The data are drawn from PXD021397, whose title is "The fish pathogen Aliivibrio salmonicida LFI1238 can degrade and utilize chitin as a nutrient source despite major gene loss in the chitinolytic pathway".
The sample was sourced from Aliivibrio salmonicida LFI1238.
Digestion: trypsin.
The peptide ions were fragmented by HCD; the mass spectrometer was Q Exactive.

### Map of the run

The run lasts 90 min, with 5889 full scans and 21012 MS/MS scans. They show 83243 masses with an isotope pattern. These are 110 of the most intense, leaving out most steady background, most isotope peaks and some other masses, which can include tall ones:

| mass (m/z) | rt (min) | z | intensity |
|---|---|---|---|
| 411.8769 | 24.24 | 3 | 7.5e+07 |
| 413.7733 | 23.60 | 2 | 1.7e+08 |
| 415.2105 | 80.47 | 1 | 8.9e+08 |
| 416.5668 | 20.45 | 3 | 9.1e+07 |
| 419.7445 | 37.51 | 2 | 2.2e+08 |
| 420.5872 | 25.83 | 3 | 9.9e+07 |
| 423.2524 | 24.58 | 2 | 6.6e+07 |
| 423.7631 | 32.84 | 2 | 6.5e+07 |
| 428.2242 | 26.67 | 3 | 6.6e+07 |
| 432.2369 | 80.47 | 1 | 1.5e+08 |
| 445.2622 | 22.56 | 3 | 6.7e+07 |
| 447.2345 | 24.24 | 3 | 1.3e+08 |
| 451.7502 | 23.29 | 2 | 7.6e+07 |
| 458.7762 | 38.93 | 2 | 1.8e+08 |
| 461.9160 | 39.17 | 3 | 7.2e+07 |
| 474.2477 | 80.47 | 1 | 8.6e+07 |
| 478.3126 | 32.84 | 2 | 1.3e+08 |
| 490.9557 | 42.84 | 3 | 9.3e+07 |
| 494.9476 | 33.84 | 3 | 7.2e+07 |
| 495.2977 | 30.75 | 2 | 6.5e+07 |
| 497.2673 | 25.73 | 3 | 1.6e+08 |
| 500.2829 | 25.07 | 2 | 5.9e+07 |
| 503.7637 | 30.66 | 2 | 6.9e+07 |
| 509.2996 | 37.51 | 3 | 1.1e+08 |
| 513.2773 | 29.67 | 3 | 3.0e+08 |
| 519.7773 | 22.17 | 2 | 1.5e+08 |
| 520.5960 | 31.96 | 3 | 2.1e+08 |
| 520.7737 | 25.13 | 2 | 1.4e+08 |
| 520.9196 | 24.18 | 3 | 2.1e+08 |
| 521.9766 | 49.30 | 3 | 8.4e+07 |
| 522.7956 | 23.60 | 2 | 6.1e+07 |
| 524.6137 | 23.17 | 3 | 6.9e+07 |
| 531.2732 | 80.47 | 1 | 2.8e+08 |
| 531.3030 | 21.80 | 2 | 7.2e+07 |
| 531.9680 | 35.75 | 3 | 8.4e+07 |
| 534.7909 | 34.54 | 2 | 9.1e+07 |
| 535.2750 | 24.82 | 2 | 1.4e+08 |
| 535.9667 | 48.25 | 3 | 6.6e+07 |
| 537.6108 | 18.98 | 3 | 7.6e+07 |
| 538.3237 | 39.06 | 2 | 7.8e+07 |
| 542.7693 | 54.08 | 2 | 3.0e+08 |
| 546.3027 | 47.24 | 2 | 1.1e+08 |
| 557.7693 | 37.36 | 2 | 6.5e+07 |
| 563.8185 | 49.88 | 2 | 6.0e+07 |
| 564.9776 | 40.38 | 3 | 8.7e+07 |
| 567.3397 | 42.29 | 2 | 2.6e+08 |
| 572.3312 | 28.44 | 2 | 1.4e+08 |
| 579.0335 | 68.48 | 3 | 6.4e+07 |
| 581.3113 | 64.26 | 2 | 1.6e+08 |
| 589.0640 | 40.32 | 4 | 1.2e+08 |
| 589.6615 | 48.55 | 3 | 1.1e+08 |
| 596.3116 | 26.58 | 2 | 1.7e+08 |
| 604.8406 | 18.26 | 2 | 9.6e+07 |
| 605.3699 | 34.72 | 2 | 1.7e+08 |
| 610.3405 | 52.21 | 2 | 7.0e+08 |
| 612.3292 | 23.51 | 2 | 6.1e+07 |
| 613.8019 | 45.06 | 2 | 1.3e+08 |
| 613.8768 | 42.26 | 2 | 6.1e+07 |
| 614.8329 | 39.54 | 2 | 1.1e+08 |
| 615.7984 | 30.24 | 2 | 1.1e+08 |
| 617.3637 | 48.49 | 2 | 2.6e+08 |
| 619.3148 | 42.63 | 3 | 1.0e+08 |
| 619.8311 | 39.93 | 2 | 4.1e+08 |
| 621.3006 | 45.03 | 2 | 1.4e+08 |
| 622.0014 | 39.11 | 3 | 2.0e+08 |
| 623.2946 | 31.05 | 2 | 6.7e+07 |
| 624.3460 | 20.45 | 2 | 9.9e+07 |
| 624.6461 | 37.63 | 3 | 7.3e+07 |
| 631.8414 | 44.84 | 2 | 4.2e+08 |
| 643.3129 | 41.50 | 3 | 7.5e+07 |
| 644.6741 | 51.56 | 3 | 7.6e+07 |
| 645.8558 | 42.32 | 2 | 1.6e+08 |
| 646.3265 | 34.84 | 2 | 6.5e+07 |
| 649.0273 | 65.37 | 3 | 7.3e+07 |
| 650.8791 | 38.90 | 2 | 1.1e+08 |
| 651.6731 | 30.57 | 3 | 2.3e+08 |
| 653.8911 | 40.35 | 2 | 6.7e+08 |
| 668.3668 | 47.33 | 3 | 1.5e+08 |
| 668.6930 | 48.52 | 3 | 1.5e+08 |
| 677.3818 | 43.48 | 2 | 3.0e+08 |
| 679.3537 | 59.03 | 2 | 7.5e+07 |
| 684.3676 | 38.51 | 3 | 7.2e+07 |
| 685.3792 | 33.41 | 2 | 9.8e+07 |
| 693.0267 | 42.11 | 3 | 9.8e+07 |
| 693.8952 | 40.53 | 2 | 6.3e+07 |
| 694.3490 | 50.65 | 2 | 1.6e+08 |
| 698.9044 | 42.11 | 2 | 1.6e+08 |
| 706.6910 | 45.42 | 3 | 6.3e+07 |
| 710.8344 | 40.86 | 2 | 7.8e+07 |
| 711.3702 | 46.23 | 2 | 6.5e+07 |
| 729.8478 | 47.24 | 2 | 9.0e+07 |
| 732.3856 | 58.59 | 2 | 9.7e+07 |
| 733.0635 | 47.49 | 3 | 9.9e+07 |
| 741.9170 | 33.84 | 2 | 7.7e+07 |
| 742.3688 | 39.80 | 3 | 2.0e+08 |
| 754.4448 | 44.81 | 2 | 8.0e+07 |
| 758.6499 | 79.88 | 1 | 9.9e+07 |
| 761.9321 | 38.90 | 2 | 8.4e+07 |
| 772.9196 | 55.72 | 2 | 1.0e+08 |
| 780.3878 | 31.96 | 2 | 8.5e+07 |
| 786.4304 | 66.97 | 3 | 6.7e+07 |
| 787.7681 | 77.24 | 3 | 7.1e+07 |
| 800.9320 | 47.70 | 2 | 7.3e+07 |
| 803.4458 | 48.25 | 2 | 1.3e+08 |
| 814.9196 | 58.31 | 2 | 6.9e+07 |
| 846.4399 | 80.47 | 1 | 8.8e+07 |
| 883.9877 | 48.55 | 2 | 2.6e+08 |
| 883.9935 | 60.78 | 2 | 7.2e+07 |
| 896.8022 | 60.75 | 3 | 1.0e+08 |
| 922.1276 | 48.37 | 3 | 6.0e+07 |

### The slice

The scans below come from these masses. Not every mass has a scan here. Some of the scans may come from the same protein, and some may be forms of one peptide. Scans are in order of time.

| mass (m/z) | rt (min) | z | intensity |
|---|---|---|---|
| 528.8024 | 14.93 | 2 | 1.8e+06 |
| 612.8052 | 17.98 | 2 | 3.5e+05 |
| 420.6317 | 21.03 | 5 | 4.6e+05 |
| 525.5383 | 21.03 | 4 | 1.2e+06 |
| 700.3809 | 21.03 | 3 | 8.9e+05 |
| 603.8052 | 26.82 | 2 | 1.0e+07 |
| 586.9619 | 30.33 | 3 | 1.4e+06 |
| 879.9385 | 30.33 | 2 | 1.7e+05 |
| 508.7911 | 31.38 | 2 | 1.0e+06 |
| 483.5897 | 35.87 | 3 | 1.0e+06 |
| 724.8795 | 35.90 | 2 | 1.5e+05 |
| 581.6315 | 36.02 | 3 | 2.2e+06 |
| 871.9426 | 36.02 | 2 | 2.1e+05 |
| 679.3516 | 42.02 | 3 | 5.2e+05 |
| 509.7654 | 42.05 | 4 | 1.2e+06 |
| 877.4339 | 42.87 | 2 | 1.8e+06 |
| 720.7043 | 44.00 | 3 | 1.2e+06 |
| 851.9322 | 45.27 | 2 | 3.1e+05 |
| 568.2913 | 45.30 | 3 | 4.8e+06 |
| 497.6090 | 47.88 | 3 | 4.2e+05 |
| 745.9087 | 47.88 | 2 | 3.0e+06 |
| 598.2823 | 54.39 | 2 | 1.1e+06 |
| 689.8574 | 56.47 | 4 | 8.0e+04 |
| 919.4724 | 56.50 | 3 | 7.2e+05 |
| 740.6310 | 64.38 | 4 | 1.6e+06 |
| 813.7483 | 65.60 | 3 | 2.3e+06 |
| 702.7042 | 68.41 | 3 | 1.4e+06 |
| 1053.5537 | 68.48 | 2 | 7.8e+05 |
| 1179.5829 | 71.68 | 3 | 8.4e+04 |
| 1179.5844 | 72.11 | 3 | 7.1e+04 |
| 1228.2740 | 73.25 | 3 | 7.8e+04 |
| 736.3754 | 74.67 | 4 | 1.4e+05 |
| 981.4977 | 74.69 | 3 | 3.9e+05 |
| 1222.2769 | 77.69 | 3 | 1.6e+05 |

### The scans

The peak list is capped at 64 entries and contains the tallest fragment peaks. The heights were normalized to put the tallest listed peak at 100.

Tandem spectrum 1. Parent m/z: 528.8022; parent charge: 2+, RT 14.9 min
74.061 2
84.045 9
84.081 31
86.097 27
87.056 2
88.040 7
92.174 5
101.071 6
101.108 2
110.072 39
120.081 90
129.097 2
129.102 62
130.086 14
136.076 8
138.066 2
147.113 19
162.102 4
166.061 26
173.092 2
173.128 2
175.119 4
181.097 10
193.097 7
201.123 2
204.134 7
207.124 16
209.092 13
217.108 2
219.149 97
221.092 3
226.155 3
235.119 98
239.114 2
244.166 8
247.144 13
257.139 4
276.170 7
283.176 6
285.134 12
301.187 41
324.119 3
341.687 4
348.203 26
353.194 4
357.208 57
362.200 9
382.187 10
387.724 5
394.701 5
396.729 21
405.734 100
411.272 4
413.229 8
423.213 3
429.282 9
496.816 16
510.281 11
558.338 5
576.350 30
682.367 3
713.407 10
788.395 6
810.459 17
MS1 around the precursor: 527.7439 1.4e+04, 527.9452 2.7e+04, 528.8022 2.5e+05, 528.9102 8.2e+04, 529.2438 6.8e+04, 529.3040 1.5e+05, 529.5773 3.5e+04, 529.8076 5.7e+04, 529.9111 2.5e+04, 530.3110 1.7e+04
Possible identities:
1) FVPHFKPGK (0.99)
Fragment matches:
84.08 immonium K-17
101.11 immonium K
110.07 immonium H
120.08 immonium F
129.10 y1-18
130.09 y1-17
147.11 y1
204.13 y2
207.12 int. PH-28
219.15 a2
226.16 int. KP
235.12 int. PH
247.14 b2
257.14 int. HF-28
276.17 int. FK
283.18 y3-18
285.13 int. HF
301.19 y3
357.21 y6(2+)
382.19 int. PHF
405.73 y7(2+)
411.27 y4-18
413.23 int. HFK
429.28 y4
510.28 int. PHFK
576.35 y5
713.41 y6
810.46 y7

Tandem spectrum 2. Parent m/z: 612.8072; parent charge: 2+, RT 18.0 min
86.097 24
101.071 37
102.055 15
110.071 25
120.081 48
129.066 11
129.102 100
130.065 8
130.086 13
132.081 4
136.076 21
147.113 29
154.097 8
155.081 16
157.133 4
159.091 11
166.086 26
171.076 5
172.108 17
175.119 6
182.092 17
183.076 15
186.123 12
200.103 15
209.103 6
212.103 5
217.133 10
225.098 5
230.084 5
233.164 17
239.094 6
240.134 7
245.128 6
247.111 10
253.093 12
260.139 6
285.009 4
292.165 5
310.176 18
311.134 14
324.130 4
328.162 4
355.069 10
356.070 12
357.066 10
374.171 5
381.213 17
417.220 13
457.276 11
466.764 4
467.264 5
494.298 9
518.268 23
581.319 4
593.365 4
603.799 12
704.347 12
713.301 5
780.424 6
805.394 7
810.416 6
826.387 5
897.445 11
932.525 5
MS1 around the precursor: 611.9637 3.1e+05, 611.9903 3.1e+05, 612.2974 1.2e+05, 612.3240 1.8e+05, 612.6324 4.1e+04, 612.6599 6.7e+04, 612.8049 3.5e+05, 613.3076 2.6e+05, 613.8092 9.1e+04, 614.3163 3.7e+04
Possible identities:
1) QAQSGC(cam)VLAYK (0.99)
Fragment matches:
86.10 immonium L/I
101.07 a1
129.10 y1-18
130.09 y1-17
136.08 immonium Y
147.11 y1
172.11 a2
182.09 b2-18
183.08 b2-17
200.10 b2
292.17 y2-18
310.18 y2
311.13 b3-17
328.16 b3
381.21 y3
494.30 y4
593.37 y5
603.80 prec-18(2+)
713.30 b7-18
810.42 y7
826.39 b8-18
897.45 y8
Likely interfering peptide: FLDHAGEEKTWTGQGR (3+, m/z 611.29): y1 175.12, y4 417.22, y5 518.27, y6 704.35, y7 805.39

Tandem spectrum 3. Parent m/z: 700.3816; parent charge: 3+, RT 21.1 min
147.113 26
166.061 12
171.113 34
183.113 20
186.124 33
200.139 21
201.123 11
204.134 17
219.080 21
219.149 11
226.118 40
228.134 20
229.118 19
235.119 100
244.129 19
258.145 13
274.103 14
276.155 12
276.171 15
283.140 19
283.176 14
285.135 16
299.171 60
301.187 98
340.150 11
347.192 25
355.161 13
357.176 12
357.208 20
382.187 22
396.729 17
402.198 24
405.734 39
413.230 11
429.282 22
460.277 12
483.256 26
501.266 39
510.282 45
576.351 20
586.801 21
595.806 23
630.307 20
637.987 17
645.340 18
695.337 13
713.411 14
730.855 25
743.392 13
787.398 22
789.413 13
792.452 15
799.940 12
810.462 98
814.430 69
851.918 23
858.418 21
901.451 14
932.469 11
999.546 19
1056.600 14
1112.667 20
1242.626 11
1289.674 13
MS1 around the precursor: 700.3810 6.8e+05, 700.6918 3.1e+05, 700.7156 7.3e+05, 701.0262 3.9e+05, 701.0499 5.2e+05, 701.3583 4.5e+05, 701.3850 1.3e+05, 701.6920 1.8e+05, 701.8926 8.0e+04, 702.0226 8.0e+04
Compared with scan 1, this peptide measures about 1042.53 Da heavier. The peaks in common include that scan's y2, y3, y4, y5, y6, y6(2+), y7 and y7(2+). Moved by the same mass: scan 1's b2 to 1289.67 (b12 here).
Possible identities:
1) TGDKVELDGKFVPHFKPGK (0.99)
Fragment matches:
147.11 y1
186.12 y2-18
201.12 int. VE-28
204.13 y2
229.12 int. VE
235.12 int. PH
244.13 int. DK
274.10 b3
276.17 int. KF
283.18 y3-18
285.14 int. HF
301.19 y3
357.21 y6(2+)
382.19 int. PHF
402.20 b4
405.73 y7(2+)
413.23 int. HFK
429.28 y4
483.26 b5-18
501.27 b5
510.28 int. PHFK
576.35 y5
586.80 b11-18(2+)
595.81 b11(2+)
630.31 b6
645.34 b12(2+)
713.41 y6
743.39 b7
799.94 y14(2+)
810.46 y7
858.42 b8
999.55 y18(2+)
1056.60 y9
1289.67 b12
Likely interfering peptide: AVQVEIAM(ox)NEGKPQEIAEK (3+, m/z 700.69): b2 171.11, y2 276.16, b3 299.17, y3 347.19, y4 460.28, y7 814.43, y11 1242.63

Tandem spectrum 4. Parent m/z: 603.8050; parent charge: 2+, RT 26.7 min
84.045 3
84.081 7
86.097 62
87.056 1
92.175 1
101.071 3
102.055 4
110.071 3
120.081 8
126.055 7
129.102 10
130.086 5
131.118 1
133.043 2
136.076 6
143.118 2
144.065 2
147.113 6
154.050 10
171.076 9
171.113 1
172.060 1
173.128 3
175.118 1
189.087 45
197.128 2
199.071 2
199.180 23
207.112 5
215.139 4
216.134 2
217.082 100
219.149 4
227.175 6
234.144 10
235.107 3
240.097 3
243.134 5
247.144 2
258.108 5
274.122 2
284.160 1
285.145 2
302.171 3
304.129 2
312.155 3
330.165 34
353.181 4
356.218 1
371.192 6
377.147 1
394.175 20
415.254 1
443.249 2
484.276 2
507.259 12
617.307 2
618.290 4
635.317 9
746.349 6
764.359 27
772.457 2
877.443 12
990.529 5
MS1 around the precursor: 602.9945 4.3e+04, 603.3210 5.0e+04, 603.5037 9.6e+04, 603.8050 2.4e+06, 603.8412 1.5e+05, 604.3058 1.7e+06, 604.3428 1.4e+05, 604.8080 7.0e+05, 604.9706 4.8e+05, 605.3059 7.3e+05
Possible identities:
1) SELIEQLC(cam)SK (0.99)
Fragment matches:
84.05 immonium E-18
84.08 immonium K-17
86.10 immonium L/I
101.07 immonium Q
102.06 immonium E
129.10 y1-18
130.09 y1-17
133.04 immonium C(cam)
147.11 y1
189.09 a2
199.07 b2-18
199.18 int. LI-28
215.14 int. EL-28
216.13 y2-18
217.08 b2
227.18 int. LI
234.14 y2
240.10 int. EQ-18
243.13 int. EL
258.11 int. EQ
274.12 int. LC(cam)
302.17 a3
312.16 b3-18
330.17 b3
353.18 int. IEQ-18
356.22 int. ELI
371.19 int. IEQ
377.15 y3-17
394.18 y3
415.25 a4
443.25 b4
484.28 int. LIEQ
507.26 y4
617.31 y5-18
618.29 y5-17
635.32 y5
746.35 y6-18
764.36 y6
877.44 y7
990.53 y8

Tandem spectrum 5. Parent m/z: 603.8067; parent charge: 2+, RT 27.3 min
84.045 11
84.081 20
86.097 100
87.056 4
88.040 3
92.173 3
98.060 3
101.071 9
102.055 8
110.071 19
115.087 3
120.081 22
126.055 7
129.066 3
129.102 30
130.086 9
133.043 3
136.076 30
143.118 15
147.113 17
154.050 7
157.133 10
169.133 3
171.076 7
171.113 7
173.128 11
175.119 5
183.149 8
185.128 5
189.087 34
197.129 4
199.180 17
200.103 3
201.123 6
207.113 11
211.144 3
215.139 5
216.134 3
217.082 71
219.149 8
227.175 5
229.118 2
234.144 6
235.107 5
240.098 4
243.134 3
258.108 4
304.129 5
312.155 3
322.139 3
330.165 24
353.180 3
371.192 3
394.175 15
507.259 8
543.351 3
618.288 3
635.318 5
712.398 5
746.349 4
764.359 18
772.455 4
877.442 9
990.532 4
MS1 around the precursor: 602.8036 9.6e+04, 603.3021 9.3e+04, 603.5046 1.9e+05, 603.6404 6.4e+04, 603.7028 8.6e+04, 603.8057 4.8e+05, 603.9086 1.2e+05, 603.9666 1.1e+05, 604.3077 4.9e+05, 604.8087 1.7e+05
Same precursor as scan 4. Shared peaks include that scan's y1, y2, y3, y4, y5, y6, y7 and y8.
Possible identities:
1) SELIEQLC(cam)SK (0.99)
Fragment matches:
84.05 immonium E-18
84.08 immonium K-17
86.10 immonium L/I
101.07 immonium Q
102.06 immonium E
129.10 y1-18
130.09 y1-17
133.04 immonium C(cam)
147.11 y1
189.09 a2
199.18 int. LI-28
215.14 int. EL-28
216.13 y2-18
217.08 b2
227.18 int. LI
234.14 y2
240.10 int. EQ-18
243.13 int. EL
258.11 int. EQ
312.16 b3-18
330.17 b3
353.18 int. IEQ-18
371.19 int. IEQ
394.18 y3
507.26 y4
618.29 y5-17
635.32 y5
746.35 y6-18
764.36 y6
877.44 y7
990.53 y8

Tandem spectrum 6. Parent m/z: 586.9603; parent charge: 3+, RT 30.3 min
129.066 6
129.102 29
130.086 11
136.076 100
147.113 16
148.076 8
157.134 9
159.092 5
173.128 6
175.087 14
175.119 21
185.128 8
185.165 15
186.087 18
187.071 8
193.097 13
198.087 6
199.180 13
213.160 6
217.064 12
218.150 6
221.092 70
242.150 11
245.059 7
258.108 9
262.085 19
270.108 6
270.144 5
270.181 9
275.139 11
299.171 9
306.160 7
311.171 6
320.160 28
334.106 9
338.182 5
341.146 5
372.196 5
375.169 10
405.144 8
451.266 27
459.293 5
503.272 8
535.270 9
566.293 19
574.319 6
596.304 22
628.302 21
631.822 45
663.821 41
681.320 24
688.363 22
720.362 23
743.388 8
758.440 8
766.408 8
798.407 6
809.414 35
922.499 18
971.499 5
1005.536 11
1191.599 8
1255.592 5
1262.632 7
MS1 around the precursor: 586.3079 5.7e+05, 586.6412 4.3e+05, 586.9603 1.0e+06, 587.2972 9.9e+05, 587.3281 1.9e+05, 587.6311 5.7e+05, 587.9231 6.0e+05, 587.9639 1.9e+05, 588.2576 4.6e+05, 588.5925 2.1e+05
Possible identities:
1) YGVIAGEM(ox)IKDDLYR (0.99)
Fragment matches:
129.07 int. AG
136.08 immonium Y
157.13 int. IA-28
175.12 y1
185.13 int. IA
185.17 int. VI-28
187.07 int. GE
193.10 a2
213.16 int. VI
221.09 b2
242.15 int. IAG
258.11 int. AGE
270.18 int. GVI
275.14 y4-17(2+)
320.16 b3
334.11 int. GEM(ox)
338.18 y2
405.14 int. AGEM(ox)
451.27 y3
503.27 y8-64(2+)
535.27 y8(2+)
566.29 y4
596.30 y10-64(2+)
628.30 y10(2+)
631.82 y11-64(2+)
663.82 y11(2+)
681.32 y5
688.36 y12-64(2+)
720.36 y12(2+)
766.41 y14-64(2+)
798.41 y14(2+)
809.41 y6
922.50 y7
1005.54 y8-64
1191.60 y10-64
1255.59 y10
1262.63 y11-64

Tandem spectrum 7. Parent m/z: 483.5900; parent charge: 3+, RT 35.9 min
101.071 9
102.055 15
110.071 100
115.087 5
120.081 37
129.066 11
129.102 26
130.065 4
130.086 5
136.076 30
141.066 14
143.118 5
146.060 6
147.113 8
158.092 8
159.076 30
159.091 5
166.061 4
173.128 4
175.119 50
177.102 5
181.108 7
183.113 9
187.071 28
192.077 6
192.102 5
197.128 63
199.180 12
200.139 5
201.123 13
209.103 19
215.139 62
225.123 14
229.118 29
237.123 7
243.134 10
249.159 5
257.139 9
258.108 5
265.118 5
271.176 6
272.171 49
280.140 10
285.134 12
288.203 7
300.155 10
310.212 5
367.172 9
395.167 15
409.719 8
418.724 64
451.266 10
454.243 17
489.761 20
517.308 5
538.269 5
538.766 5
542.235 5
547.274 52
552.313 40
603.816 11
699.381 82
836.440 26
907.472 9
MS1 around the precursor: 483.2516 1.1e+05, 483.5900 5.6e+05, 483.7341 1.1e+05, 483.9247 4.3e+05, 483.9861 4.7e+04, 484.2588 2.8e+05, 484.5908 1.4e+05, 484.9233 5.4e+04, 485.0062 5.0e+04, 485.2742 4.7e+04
Possible identities:
1) ELIDAAHFTYIR (0.99)
Fragment matches:
102.06 a1
110.07 immonium H
120.08 immonium F
136.08 immonium Y
158.09 y1-17
159.08 int. DA-28
175.12 y1
181.11 int. AH-28
187.07 int. DA
201.12 int. ID-28
209.10 int. AH
215.14 a2
225.12 b2-18
229.12 int. ID
237.12 int. TY-28
243.13 b2
257.14 int. HF-28
258.11 int. DAA
265.12 int. TY
271.18 y2-17
280.14 int. AAH
285.13 int. HF
288.20 y2
300.16 int. IDA
395.17 int. DAAH
409.72 y6-18(2+)
418.72 y6(2+)
451.27 y3
454.24 y7(2+)
489.76 y8(2+)
538.27 y9-18(2+)
538.77 y9-17(2+)
547.27 y9(2+)
552.31 y4
603.82 y10(2+)
699.38 y5
836.44 y6
907.47 y7

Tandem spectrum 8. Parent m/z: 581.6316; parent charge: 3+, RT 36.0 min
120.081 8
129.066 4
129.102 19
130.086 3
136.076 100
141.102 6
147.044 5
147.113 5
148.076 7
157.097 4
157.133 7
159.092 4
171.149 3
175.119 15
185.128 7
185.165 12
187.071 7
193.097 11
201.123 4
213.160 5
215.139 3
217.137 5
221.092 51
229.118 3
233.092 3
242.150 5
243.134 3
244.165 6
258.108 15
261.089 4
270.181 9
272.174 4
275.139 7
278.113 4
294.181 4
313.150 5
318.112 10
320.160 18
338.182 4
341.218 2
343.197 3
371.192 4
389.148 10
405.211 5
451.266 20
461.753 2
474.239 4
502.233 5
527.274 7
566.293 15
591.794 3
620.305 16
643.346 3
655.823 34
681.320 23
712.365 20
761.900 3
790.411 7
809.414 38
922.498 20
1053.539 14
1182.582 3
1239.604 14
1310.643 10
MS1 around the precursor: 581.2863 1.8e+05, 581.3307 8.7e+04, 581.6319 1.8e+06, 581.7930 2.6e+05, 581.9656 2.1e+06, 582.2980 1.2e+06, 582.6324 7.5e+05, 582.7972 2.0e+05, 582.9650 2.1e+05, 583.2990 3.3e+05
Compared with scan 6, the neutral mass is about 15.99 Da lighter. Shared peaks include scan 6's b3, y1, y2, y3, y4, y5, y6 and y7. Moved by the same mass, divided by the ion's charge: that scan's y8(2+) to 527.27, y10 to 1239.60, y10(2+) to 620.31, y11(2+) to 655.82, y12(2+) to 712.37.
Possible identities:
1) YGVIAGEMIKDDLYR (0.99)
Fragment matches:
129.07 int. AG
129.10 int. GV-28
136.08 immonium Y
157.10 int. GV
157.13 int. IA-28
175.12 y1
185.13 int. IA
185.17 int. VI-28
187.07 int. GE
193.10 a2
201.12 int. DL-28
213.16 int. VI
221.09 b2
229.12 int. DL
242.15 int. IAG
258.11 int. AGE
261.09 int. EM
270.18 int. GVI
275.14 y4-17(2+)
318.11 int. GEM
320.16 b3
338.18 y2
341.22 int. GVIA
371.19 int. IAGE
389.15 int. AGEM
405.21 y6(2+)
451.27 y3
461.75 y7(2+)
527.27 y8(2+)
566.29 y4
591.79 y9(2+)
620.31 y10(2+)
655.82 y11(2+)
681.32 y5
712.37 y12(2+)
761.90 y13(2+)
790.41 y14(2+)
809.41 y6
922.50 y7
1053.54 y8
1182.58 y9
1239.60 y10
1310.64 y11

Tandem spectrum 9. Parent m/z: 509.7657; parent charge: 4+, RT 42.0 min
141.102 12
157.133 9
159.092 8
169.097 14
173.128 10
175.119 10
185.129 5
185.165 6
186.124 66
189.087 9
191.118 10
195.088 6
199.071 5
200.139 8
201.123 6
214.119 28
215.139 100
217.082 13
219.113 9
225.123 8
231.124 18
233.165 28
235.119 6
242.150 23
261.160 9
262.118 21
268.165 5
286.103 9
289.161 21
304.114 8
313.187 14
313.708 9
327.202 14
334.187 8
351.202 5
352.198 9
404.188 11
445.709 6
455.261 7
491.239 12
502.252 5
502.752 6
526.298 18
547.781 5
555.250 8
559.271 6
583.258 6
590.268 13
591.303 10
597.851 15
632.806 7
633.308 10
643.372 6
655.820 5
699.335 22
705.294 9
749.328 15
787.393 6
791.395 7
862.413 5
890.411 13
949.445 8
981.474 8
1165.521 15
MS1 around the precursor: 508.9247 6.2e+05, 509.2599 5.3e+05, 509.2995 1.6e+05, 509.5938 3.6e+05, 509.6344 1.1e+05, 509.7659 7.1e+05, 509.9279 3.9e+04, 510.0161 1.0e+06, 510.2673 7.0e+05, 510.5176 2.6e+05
Possible identities:
1) NVLQAISESIGHC(cam)FKHPV (0.99)
Fragment matches:
186.12 a2
214.12 b2
215.14 y2
286.10 int. SES-18
304.11 int. SES
313.19 int. LQA
327.20 b3
334.19 y3-18
352.20 y3
455.26 b4
491.24 y8(2+)
526.30 b5
547.78 y9(2+)
591.30 y10(2+)
655.82 y11(2+)
699.34 y12(2+)
787.39 y6
791.40 y14(2+)
981.47 y8

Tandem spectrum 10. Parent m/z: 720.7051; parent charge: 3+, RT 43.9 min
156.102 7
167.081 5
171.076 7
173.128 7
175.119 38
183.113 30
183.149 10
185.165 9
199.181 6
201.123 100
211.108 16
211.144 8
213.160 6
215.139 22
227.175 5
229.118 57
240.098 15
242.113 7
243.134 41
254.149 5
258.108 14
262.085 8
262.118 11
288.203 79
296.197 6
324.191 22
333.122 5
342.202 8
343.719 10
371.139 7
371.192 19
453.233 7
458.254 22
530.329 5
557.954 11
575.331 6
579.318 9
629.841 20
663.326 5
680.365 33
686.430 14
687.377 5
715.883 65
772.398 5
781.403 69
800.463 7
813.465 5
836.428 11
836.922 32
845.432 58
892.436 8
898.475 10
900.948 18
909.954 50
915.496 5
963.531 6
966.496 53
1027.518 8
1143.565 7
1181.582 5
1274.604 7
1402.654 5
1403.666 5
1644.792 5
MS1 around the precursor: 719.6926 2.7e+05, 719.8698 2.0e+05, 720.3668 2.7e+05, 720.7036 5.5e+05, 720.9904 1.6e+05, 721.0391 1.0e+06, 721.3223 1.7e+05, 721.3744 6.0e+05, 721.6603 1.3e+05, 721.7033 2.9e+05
Possible identities:
1) EVLEQMATTLEGGDRIEIR (0.99)
Fragment matches:
175.12 y1
185.17 int. VL-28
201.12 a2
211.11 b2-18
213.16 int. VL
215.14 int. TL
229.12 b2
240.10 int. EQ-18
243.13 int. LE
258.11 int. EQ
288.20 y2
324.19 b3-18
342.20 b3
343.72 y5(2+)
371.19 int. LEQ
453.23 b4-18
458.25 y8(2+)
530.33 y4
579.32 y10(2+)
629.84 y11(2+)
680.37 y12(2+)
686.43 y5
715.88 y13(2+)
772.40 y14-18(2+)
781.40 y14(2+)
836.43 y15-18(2+)
836.92 y15-17(2+)
845.43 y15(2+)
898.48 y8-17
900.95 y16-18(2+)
909.95 y16(2+)
915.50 y8
966.50 y17(2+)
1027.52 y9-17

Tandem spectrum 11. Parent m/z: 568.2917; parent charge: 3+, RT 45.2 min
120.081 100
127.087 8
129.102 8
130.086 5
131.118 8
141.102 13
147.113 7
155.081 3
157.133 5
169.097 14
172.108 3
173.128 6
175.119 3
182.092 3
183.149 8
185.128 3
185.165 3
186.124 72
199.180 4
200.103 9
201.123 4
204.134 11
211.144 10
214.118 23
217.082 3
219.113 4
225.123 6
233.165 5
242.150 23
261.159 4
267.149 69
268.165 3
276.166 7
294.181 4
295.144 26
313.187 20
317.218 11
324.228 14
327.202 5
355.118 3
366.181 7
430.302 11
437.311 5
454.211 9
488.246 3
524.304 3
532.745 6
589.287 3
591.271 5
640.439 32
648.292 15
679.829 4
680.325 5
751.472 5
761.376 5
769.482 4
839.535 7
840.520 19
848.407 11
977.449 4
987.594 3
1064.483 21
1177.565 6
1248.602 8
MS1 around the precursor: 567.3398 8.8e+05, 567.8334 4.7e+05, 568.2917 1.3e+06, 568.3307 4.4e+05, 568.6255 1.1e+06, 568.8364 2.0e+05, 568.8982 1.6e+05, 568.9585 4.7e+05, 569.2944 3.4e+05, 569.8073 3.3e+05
Against scan 9, this peptide measures about 333.18 Da lighter. Shared peaks include that scan's b2 and b3. Moved by the same mass, divided by the ion's charge: that scan's y6 to 454.21 (y3 here), y8 to 648.29 (y5 here), y12(2+) to 532.75 (y9(2+) here).
Possible identities:
1) NVLQAISESIGHC(cam)FK (0.99)
Fragment matches:
120.08 immonium F
129.10 y1-18
130.09 y1-17
147.11 y1
157.13 int. AI-28
172.11 int. QA-28
173.13 int. IS-28
185.13 int. AI
186.12 a2
200.10 int. QA
201.12 int. IS
214.12 b2
217.08 int. SE
242.15 int. LQ
294.18 y2
313.19 int. LQA
327.20 b3
355.12 int. GHC(cam)
454.21 y3
532.75 y9(2+)
589.29 y10(2+)
591.27 y4
648.29 y5
679.83 y12-18(2+)
680.33 y12-17(2+)
761.38 y6
848.41 y7
977.45 y8
1064.48 y9
1177.57 y10
1248.60 y11
Likely interfering peptide: FFAQPILLGK (2+, m/z 567.34): y2 204.13, b2 295.14, y3 317.22, b3 366.18, y4 430.30, y6 640.44, y8 839.54

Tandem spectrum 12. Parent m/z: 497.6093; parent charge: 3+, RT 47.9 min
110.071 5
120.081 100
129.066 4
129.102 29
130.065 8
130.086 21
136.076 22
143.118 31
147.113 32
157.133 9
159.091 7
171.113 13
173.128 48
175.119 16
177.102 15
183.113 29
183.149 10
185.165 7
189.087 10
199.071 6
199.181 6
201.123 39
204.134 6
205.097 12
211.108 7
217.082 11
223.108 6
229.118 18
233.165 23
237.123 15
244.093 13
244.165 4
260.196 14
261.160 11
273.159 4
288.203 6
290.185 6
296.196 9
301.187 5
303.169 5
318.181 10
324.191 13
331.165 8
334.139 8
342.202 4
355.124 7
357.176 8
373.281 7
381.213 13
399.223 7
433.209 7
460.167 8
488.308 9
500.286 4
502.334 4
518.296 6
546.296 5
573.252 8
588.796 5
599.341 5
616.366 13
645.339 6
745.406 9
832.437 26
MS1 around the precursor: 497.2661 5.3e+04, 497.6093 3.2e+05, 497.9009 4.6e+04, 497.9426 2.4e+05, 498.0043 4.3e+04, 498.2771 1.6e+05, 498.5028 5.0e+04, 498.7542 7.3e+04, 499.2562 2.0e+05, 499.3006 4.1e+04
Possible identities:
1) EVIGFISEQDLIK (0.99)
Fragment matches:
120.08 immonium F
129.10 y1-18
130.09 y1-17
143.12 int. IG-28
147.11 y1
171.11 int. IG
177.10 int. GF-28
189.09 int. SE-28
199.07 int. SE-18
201.12 a2
205.10 int. GF
211.11 b2-18
217.08 int. SE
229.12 b2
233.17 int. FI-28
244.09 int. QD
260.20 y2
261.16 int. FI
318.18 int. IGF
324.19 b3-18
342.20 b3
357.18 int. QDL
373.28 y3
381.21 b4-18
399.22 b4
460.17 int. SEQD
488.31 y4
518.30 a5
546.30 b5
599.34 y5-17
616.37 y5
745.41 y6
832.44 y7

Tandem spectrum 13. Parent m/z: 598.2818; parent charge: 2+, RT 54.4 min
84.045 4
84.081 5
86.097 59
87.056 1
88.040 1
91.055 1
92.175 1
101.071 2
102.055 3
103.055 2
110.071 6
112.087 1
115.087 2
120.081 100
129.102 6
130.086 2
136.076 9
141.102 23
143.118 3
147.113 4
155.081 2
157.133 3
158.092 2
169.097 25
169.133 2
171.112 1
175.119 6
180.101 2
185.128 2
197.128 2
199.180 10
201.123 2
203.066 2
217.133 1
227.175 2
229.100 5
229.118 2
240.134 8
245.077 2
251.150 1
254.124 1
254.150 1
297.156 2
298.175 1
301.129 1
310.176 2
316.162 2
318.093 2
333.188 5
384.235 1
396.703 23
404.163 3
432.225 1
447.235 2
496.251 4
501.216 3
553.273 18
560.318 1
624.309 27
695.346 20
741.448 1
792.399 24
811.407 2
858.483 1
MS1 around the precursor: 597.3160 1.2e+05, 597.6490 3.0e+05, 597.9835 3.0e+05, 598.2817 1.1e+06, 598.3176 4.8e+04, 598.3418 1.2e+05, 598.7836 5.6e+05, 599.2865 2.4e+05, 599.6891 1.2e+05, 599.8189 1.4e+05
Possible identities:
1) C(pyrocam)LFPAAGYGTR (0.70)
2) none of these (0.30)
Fragment matches:
86.10 immonium L/I
112.09 immonium R-17
120.08 immonium F
136.08 immonium Y
141.10 int. PA-28
158.09 y1-17
169.10 int. PA
175.12 y1
229.10 a2
240.13 int. PAA
297.16 int. PAAG
316.16 y3-17
333.19 y3
396.70 y8(2+)
404.16 b3
496.25 y4
501.22 b4
553.27 y5
624.31 y6
695.35 y7
792.40 y8

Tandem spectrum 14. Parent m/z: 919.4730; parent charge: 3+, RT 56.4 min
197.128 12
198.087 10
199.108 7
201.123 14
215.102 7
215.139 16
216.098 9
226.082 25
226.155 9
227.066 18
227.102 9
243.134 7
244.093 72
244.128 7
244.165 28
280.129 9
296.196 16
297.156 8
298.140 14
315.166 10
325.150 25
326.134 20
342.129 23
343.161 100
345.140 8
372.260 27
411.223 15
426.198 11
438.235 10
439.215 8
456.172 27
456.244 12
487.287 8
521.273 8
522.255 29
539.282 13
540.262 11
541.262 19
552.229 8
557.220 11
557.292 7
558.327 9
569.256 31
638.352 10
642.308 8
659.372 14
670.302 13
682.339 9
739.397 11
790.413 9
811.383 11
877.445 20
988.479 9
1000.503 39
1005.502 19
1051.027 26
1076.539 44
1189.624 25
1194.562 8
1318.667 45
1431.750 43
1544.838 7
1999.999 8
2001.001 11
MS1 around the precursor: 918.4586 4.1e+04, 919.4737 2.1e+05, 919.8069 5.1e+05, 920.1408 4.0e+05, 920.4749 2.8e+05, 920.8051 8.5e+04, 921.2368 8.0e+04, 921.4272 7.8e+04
Possible identities:
1) QDVLTVTPEDNIIELAQSMTADKPK (0.99)
Fragment matches:
197.13 int. LT-18
199.11 int. TP
201.12 int. TV
215.10 int. DV
215.14 int. LT
216.10 a2
226.08 b2-18
226.16 y2-18
227.07 b2-17
227.10 int. PE
243.13 int. IE
244.09 b2
244.13 int. DK
244.17 y2
315.17 a3
325.15 b3-18
326.13 b3-17
342.13 int. PED
343.16 b3
372.26 y3
438.24 b4-18
439.22 b4-17
456.17 int. PEDN
456.24 b4
487.29 y4
539.28 b5-18
540.26 b5-17
557.29 b5
558.33 y5
569.26 int. PEDNI
638.35 b6-18
659.37 y6
682.34 int. PEDNII
739.40 b7-18
790.41 y7
877.45 y8
988.48 y9-17
1000.50 y18(2+)
1005.50 y9
1051.03 y19(2+)
1076.54 y10
1189.62 y11
1194.56 b11-18
1318.67 y12
1431.75 y13
1544.84 y14
2000.00 y18
2001.00 y18+i

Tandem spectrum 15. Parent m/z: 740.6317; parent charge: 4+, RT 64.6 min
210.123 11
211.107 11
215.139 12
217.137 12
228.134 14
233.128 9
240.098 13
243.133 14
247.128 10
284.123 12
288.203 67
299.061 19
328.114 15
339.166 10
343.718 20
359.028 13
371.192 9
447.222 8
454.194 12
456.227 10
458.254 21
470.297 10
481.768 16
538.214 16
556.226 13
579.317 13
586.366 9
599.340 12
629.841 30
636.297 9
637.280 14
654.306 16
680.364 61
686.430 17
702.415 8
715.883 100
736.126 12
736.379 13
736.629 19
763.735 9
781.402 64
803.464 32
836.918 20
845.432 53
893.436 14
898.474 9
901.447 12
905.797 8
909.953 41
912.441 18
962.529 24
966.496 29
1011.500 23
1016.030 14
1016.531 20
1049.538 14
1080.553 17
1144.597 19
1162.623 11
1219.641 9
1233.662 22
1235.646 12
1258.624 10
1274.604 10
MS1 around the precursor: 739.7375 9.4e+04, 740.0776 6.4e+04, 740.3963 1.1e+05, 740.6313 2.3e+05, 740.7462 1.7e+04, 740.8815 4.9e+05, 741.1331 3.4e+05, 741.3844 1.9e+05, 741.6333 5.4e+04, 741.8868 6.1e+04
Relative to scan 10, this peptide measures about 799.40 Da heavier. Recurring here: that scan's y10(2+), y11(2+), y12(2+), y13(2+), y14(2+), y15(2+), y16(2+) and y17(2+).
Possible identities:
1) QVEDTVKEVLEQMATTLEGGDRIEIR (0.99)
Fragment matches:
210.12 b2-18
211.11 b2-17
215.14 int. TL
228.13 b2
243.13 int. LE
288.20 y2
339.17 b3-18
343.72 y5(2+)
371.19 int. LEQ
454.19 b4-18
456.23 b8-18(2+)
458.25 y8(2+)
470.30 int. KEVL
556.23 b5-17
579.32 y10(2+)
629.84 y11(2+)
654.31 b6-18
680.36 y12(2+)
686.43 y5
715.88 y13(2+)
736.13 prec-18(4+)
736.38 prec-17(4+)
736.63 prec-17(4+)+i
781.40 y14(2+)
836.92 y15-17(2+)
845.43 y15(2+)
893.44 b16-17(2+)
898.47 y8-17
901.45 y16-17(2+)
909.95 y16(2+)
966.50 y17(2+)
1011.50 b9-17
1016.03 y18(2+)
1016.53 y18(2+)+i
1080.55 y19(2+)
1144.60 y20(2+)
1235.65 y22-18(2+)

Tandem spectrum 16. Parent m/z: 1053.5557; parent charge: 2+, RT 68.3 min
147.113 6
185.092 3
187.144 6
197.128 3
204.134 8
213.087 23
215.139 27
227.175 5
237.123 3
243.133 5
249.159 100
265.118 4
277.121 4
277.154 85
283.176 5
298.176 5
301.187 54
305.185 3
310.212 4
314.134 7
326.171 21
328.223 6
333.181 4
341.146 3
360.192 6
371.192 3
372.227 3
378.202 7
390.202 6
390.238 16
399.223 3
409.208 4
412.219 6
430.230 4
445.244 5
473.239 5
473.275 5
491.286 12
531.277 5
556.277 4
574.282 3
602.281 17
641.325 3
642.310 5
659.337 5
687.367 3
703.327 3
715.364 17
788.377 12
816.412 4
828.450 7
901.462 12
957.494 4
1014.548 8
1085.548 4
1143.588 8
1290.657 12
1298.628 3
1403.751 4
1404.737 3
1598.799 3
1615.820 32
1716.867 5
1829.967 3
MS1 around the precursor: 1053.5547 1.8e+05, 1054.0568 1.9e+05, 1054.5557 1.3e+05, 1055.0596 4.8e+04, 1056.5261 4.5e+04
Possible identities:
1) YILTPDIFEIIEQTEPGK (0.99)
Fragment matches:
147.11 y1
185.09 int. PD-28
187.14 int. LT-28
197.13 int. LT-18
204.13 y2
213.09 int. PD
215.14 int. LT
227.18 int. IL
243.13 int. EI
249.16 a2
277.12 int. FE
277.15 b2
283.18 y3-18
301.19 y3
310.21 int. ILT-18
314.13 int. TPD
326.17 int. PDI
328.22 int. ILT
371.19 int. IEQ
372.23 b3-18
390.20 int. IFE
390.24 b3
412.22 y4-18
430.23 y4
473.24 int. PDIF
473.28 b4-18
491.29 b4
531.28 y5
602.28 int. PDIFE
641.33 y6-18
642.31 y6-17
659.34 y6
715.36 int. PDIFEI
788.38 y7
901.46 y8
1014.55 y9
1143.59 y10
1290.66 y11
1403.75 y12
1598.80 y14-17
1615.82 y14
1716.87 y15
1829.97 y16

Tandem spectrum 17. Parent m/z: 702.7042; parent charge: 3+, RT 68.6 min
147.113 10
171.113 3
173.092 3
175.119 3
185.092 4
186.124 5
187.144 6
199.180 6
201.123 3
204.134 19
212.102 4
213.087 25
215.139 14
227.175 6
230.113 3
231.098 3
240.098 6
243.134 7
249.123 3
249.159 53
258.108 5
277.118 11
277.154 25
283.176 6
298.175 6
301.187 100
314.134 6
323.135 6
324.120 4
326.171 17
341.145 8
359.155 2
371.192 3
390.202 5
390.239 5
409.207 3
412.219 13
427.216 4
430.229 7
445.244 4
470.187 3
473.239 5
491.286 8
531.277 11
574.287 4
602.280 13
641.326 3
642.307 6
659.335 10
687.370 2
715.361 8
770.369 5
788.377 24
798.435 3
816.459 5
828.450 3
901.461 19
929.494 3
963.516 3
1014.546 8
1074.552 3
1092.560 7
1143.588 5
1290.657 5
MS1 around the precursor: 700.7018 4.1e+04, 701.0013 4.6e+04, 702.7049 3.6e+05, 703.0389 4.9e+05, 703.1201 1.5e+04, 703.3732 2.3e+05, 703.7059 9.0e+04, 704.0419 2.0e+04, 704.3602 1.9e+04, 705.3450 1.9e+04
Same neutral mass as scan 16, at another charge and at about the same time. The peaks in common include that scan's y4, y5, y6, y7, y8, y9, y10 and y11.
Possible identities:
1) YILTPDIFEIIEQTEPGK (0.99)
Fragment matches:
147.11 y1
185.09 int. PD-28
186.12 y2-18
187.14 int. LT-28
199.18 int. IL-28
204.13 y2
212.10 int. QT-18
213.09 int. PD
215.14 int. LT
227.18 int. IL
230.11 int. QT
231.10 int. TE
240.10 int. EQ-18
243.13 int. EI
249.12 int. FE-28
249.16 a2
258.11 int. EQ
277.12 int. FE
277.15 b2
283.18 y3-18
301.19 y3
314.13 int. TPD
326.17 int. PDI
341.15 int. EQT-18
359.16 int. EQT
371.19 int. IEQ
390.20 int. IFE
390.24 b3
412.22 y4-18
427.22 int. LTPD
430.23 y4
473.24 int. PDIF
491.29 b4
531.28 y5
602.28 int. PDIFE
641.33 y6-18
642.31 y6-17
659.34 y6
715.36 int. PDIFEI
770.37 y7-18
788.38 y7
798.44 b7-18
901.46 y8
963.52 b8
1014.55 y9
1074.55 b9-18
1092.56 b9
1143.59 y10
1290.66 y11

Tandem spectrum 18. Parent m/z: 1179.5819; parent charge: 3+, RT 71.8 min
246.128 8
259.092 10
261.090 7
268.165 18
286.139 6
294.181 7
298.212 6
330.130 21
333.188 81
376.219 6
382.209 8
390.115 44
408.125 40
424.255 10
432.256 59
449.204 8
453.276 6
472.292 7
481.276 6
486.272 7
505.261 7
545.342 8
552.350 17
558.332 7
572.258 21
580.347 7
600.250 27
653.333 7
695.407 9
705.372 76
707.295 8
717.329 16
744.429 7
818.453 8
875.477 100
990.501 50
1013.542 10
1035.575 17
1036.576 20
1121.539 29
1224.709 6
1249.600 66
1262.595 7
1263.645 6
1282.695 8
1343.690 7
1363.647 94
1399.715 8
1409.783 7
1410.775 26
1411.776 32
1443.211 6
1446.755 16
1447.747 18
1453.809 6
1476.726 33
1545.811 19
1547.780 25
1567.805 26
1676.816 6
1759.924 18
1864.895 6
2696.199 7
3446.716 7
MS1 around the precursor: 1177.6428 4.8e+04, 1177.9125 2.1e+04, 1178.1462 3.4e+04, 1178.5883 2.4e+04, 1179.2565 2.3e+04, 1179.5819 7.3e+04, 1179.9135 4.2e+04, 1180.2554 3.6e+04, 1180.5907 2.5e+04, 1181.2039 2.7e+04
Possible identities:
1) EMM(ox)PIVNKPLIEYGVEEAINAGMDGIC(cam)IVTGR at M+1 (0.98)
Fragment matches:
259.09 int. EE
261.09 b2
286.14 int. GVE
330.13 int. EEA
333.19 y3
390.12 b3-18
408.13 b3
424.26 int. PIVN
432.26 y4
449.20 int. EYGV
486.27 int. IC(cam)IV
545.34 y5
552.35 int. PIVNK
600.25 b5-18
653.33 b6-64
705.37 y6
717.33 b6
818.45 y7
875.48 y8
990.50 y9
1121.54 y10
1249.60 y12
1282.70 b11
1363.65 y13
1476.73 y14
1547.78 y15
1676.82 y16

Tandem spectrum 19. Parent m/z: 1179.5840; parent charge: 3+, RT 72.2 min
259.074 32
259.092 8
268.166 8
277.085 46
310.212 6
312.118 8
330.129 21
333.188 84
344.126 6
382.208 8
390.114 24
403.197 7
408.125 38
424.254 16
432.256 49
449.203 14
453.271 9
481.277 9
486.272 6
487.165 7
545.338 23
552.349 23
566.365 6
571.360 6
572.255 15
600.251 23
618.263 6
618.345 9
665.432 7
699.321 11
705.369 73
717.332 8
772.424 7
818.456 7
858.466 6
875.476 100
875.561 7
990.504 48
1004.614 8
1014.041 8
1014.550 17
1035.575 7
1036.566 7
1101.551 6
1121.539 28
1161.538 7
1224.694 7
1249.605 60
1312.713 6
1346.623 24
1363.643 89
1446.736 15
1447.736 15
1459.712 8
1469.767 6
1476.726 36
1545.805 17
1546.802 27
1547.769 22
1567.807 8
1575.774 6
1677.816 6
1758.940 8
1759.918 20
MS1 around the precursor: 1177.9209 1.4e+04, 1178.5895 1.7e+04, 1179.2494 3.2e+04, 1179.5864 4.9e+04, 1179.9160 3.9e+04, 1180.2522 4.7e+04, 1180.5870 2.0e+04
Possible identities:
1) EM(ox)MPIVNKPLIEYGVEEAINAGMDGIC(cam)IVTGR at M+1 (0.90)
2) EM(ox)MPIVN(deam)KPLIEYGVEEAINAGMDGIC(cam)IVTGR (0.05)
Fragment matches, assuming the first:
259.07 b2-18
259.09 int. EE
277.09 b2
310.21 int. PIV
312.12 int. EEA-18
330.13 int. EEA
333.19 y3
344.13 b3-64
390.11 b3-18
408.13 b3
424.25 int. PIVN
432.26 y4
449.20 int. EYGV
453.27 int. PLIE
486.27 int. IC(cam)IV
487.17 b4-18
545.34 y5
552.35 int. PIVNK
600.25 b5-18
618.26 b5
699.32 b6-18
705.37 y6
717.33 b6
818.46 y7
875.48 y8
990.50 y9
1121.54 y10
1161.54 y11-17
1249.61 y12
1346.62 y13-17
1363.64 y13
1459.71 y14-17
1476.73 y14
1547.77 y15

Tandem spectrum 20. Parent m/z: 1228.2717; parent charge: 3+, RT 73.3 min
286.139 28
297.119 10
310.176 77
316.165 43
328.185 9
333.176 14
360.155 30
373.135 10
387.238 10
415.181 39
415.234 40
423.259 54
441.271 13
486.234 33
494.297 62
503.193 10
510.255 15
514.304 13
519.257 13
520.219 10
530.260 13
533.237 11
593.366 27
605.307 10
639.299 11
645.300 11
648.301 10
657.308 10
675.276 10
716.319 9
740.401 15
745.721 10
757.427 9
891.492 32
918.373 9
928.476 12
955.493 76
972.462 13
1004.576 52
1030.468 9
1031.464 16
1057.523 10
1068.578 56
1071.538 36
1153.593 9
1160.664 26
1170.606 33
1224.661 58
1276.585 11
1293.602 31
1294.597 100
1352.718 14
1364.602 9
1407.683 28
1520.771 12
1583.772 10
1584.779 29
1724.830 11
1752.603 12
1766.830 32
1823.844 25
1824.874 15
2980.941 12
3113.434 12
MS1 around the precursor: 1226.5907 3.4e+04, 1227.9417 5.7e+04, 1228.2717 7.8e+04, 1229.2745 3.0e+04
Possible identities:
1) ELIGDEPFAVVLADDLC(cam)VN(deam)EEQGVLSQM(ox)VALYK at M+1 (0.60)
2) ELIGDEPFAVVLADDLC(cam)VNEEQGVLSQM(ox)VALYK at M+2 (0.30)
Fragment matches, assuming the first:
286.14 int. IGD
310.18 y2
316.17 int. PFA
415.18 int. IGDE
415.23 int. PFAV
423.26 y3
494.30 y4
510.26 b5-18
514.30 int. PFAVV
593.37 y5
639.30 b6-18
657.31 b6
740.40 y6
891.49 y8-64
955.49 y8
972.46 b9
1004.58 y9-64
1068.58 y9
1071.54 b10
1160.66 y11-64
1170.61 b11
1224.66 y11
1352.72 y12
1584.78 b15

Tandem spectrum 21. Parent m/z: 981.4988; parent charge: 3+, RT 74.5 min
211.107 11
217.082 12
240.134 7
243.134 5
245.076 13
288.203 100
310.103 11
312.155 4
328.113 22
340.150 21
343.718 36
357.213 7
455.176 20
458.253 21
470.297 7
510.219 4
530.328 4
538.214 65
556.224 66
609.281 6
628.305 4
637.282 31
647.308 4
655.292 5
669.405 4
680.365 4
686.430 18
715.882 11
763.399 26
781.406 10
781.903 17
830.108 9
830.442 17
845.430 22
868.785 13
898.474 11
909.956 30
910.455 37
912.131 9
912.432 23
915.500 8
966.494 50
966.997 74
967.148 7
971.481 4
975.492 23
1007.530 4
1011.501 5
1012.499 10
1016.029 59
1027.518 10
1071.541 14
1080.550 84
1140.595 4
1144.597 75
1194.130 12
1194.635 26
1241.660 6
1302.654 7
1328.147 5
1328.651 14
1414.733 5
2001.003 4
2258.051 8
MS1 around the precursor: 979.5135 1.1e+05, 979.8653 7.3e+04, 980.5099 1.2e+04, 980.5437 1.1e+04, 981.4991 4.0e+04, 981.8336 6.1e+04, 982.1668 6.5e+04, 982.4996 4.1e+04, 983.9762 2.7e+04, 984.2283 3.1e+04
Against scan 15, this peptide measures about 17.02 Da lighter. The peaks in common include scan 15's y13(2+), y14(2+), y15(2+), y16(2+), y17(2+), y18(2+), y19(2+) and y20(2+). Shifted by that mass: scan 15's b2 to 211.11.
Possible identities:
1) (pyro)-QVEDTVKEVLEQMATTLEGGDRIEIR (0.99)
Fragment matches:
211.11 b2
217.08 int. DT
243.13 int. LE
245.08 int. ED
288.20 y2
312.16 a3
340.15 b3
343.72 y5(2+)
357.21 int. VKE
455.18 b4
458.25 y8(2+)
470.30 int. KEVL
530.33 y4
538.21 b5-18
556.22 b5
637.28 b6-18
655.29 b6
669.41 y5-17
680.37 y12(2+)
686.43 y5
715.88 y13(2+)
781.41 y14(2+)
781.90 y14(2+)+i
845.43 y15(2+)
898.47 y8-17
909.96 y16(2+)
910.46 y16(2+)+i
912.43 b8
915.50 y8
966.49 y17(2+)
967.00 y17(2+)+i
975.49 prec-18(3+)
1011.50 b9
1016.03 y18(2+)
1027.52 y9-17
1071.54 y19-18(2+)
1080.55 y19(2+)
1140.60 y10-17
1144.60 y20(2+)
1194.13 y21(2+)
1194.64 y21(2+)+i
1328.15 b24(2+)
1328.65 b24(2+)+i

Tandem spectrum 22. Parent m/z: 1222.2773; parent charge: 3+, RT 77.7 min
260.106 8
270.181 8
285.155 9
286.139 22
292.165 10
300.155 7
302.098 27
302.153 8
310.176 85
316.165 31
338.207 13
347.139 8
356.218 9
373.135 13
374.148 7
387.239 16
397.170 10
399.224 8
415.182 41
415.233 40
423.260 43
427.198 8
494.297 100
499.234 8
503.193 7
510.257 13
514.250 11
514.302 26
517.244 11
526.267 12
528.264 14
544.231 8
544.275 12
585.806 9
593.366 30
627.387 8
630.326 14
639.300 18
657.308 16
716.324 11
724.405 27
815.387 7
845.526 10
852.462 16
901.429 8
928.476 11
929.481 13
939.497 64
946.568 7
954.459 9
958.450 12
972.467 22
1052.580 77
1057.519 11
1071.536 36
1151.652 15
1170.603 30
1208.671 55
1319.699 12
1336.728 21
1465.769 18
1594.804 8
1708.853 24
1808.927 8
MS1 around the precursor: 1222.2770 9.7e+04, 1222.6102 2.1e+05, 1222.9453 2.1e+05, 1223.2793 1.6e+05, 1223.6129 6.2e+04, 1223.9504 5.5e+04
Possible identities:
1) ELIGDEPFAVVLADDLC(cam)VNEEQGVLSQMVALYK (0.99)
Fragment matches:
260.11 int. C(cam)V
270.18 int. AVV
285.16 int. QGV
286.14 int. IGD
292.17 y2-18
300.16 int. LAD
302.10 int. GDE
302.15 int. MVA
310.18 y2
316.17 int. PFA
338.21 b3-18
347.14 int. SQM
356.22 b3
373.14 int. NEE
374.15 int. C(cam)VN
399.22 int. LIGD
415.18 int. IGDE
415.23 int. PFAV
423.26 y3
494.30 y4
503.19 int. C(cam)VNE
510.26 b5-18
514.30 int. PFAVV
528.26 b5
593.37 y5
627.39 int. PFAVVL
639.30 b6-18
657.31 b6
724.41 y6
852.46 y7
901.43 b8
939.50 y8
954.46 b9-18
972.47 b9
1052.58 y9
1071.54 b10
1151.65 y10
1170.60 b11
1208.67 y11
1319.70 y12-17
1336.73 y12
1465.77 y13
1594.80 y14
1708.85 y15

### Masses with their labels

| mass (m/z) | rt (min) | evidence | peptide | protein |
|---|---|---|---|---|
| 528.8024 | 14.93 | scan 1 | FVPHFKPGK | ihfB |
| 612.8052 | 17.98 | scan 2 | QAQSGC(cam)VLAYK | galU |
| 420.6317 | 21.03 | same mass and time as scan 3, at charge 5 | TGDKVELDGKFVPHFKPGK | ihfB |
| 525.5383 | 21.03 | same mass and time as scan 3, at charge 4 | TGDKVELDGKFVPHFKPGK | ihfB |
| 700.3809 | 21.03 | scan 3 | TGDKVELDGKFVPHFKPGK | ihfB |
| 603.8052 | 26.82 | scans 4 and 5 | SELIEQLC(cam)SK | ihfB |
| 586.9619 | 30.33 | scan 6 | YGVIAGEM(ox)IKDDLYR | galU |
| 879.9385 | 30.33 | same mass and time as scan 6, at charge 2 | YGVIAGEM(ox)IKDDLYR | galU |
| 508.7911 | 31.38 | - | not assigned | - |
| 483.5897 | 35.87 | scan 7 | ELIDAAHFTYIR | galU |
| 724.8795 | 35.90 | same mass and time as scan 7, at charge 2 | ELIDAAHFTYIR | galU |
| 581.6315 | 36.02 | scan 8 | YGVIAGEMIKDDLYR | galU |
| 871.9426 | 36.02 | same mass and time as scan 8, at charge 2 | YGVIAGEMIKDDLYR | galU |
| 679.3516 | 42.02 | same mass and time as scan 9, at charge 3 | NVLQAISESIGHC(cam)FKHPV | CBS domain-containing protein (B6EHT6) |
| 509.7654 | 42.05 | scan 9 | NVLQAISESIGHC(cam)FKHPV | CBS domain-containing protein (B6EHT6) |
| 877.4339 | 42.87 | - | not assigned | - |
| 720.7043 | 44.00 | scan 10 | EVLEQMATTLEGGDRIEIR | ihfB |
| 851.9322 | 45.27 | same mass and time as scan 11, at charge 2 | NVLQAISESIGHC(cam)FK | CBS domain-containing protein (B6EHT6) |
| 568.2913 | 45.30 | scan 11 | NVLQAISESIGHC(cam)FK | CBS domain-containing protein (B6EHT6) |
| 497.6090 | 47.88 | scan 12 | EVIGFISEQDLIK | CBS domain-containing protein (B6EHT6) |
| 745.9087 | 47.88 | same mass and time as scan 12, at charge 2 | EVIGFISEQDLIK | CBS domain-containing protein (B6EHT6) |
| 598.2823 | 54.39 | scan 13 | C(pyrocam)LFPAAGYGTR (uncertain) | galU, if the peptide is right |
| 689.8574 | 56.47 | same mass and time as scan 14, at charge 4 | QDVLTVTPEDNIIELAQSMTADKPK | CBS domain-containing protein (B6EHT6) |
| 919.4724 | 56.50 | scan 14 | QDVLTVTPEDNIIELAQSMTADKPK | CBS domain-containing protein (B6EHT6) |
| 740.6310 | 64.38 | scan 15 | QVEDTVKEVLEQMATTLEGGDRIEIR | ihfB |
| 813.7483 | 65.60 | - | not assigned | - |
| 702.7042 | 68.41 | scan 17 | YILTPDIFEIIEQTEPGK | galU |
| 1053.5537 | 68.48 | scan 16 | YILTPDIFEIIEQTEPGK | galU |
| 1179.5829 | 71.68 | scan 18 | EMM(ox)PIVNKPLIEYGVEEAINAGMDGIC(cam)IVTGR at M+1 | galU |
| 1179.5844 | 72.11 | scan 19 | EM(ox)MPIVNKPLIEYGVEEAINAGMDGIC(cam)IVTGR at M+1 | galU |
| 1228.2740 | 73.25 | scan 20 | ELIGDEPFAVVLADDLC(cam)VN(deam)EEQGVLSQM(ox)VALYK at M+1 (uncertain) | galU |
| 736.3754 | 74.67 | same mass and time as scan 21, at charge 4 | (pyro)-QVEDTVKEVLEQMATTLEGGDRIEIR | ihfB |
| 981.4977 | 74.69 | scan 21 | (pyro)-QVEDTVKEVLEQMATTLEGGDRIEIR | ihfB |
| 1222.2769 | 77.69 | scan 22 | ELIGDEPFAVVLADDLC(cam)VNEEQGVLSQMVALYK | galU |

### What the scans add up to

- Scans 1, 3, 4, 5, 10, 15 and 21: 5 peptides of Integration host factor subunit beta (ihfB, B6EIY1). These scans cover residues 4-13, 21-46 and 66-84 of its 93 residues.
- Scans 2, 6, 7, 8, 16, 17, 18, 19, 20 and 22: 6 peptides of UTP--glucose-1-phosphate uridylyltransferase (galU, B6EM52). These scans cover residues 26-57, 90-101, 117-149, 169-183, 206-223 and 236-246 of its 289 residues. Scan 13 may belong here too.
- Scans 9, 11, 12 and 14: 4 peptides of CBS domain-containing protein (VSAL_I2064, B6EHT6). These scans cover residues 47-59, 80-104 and 122-139 of its 139 residues.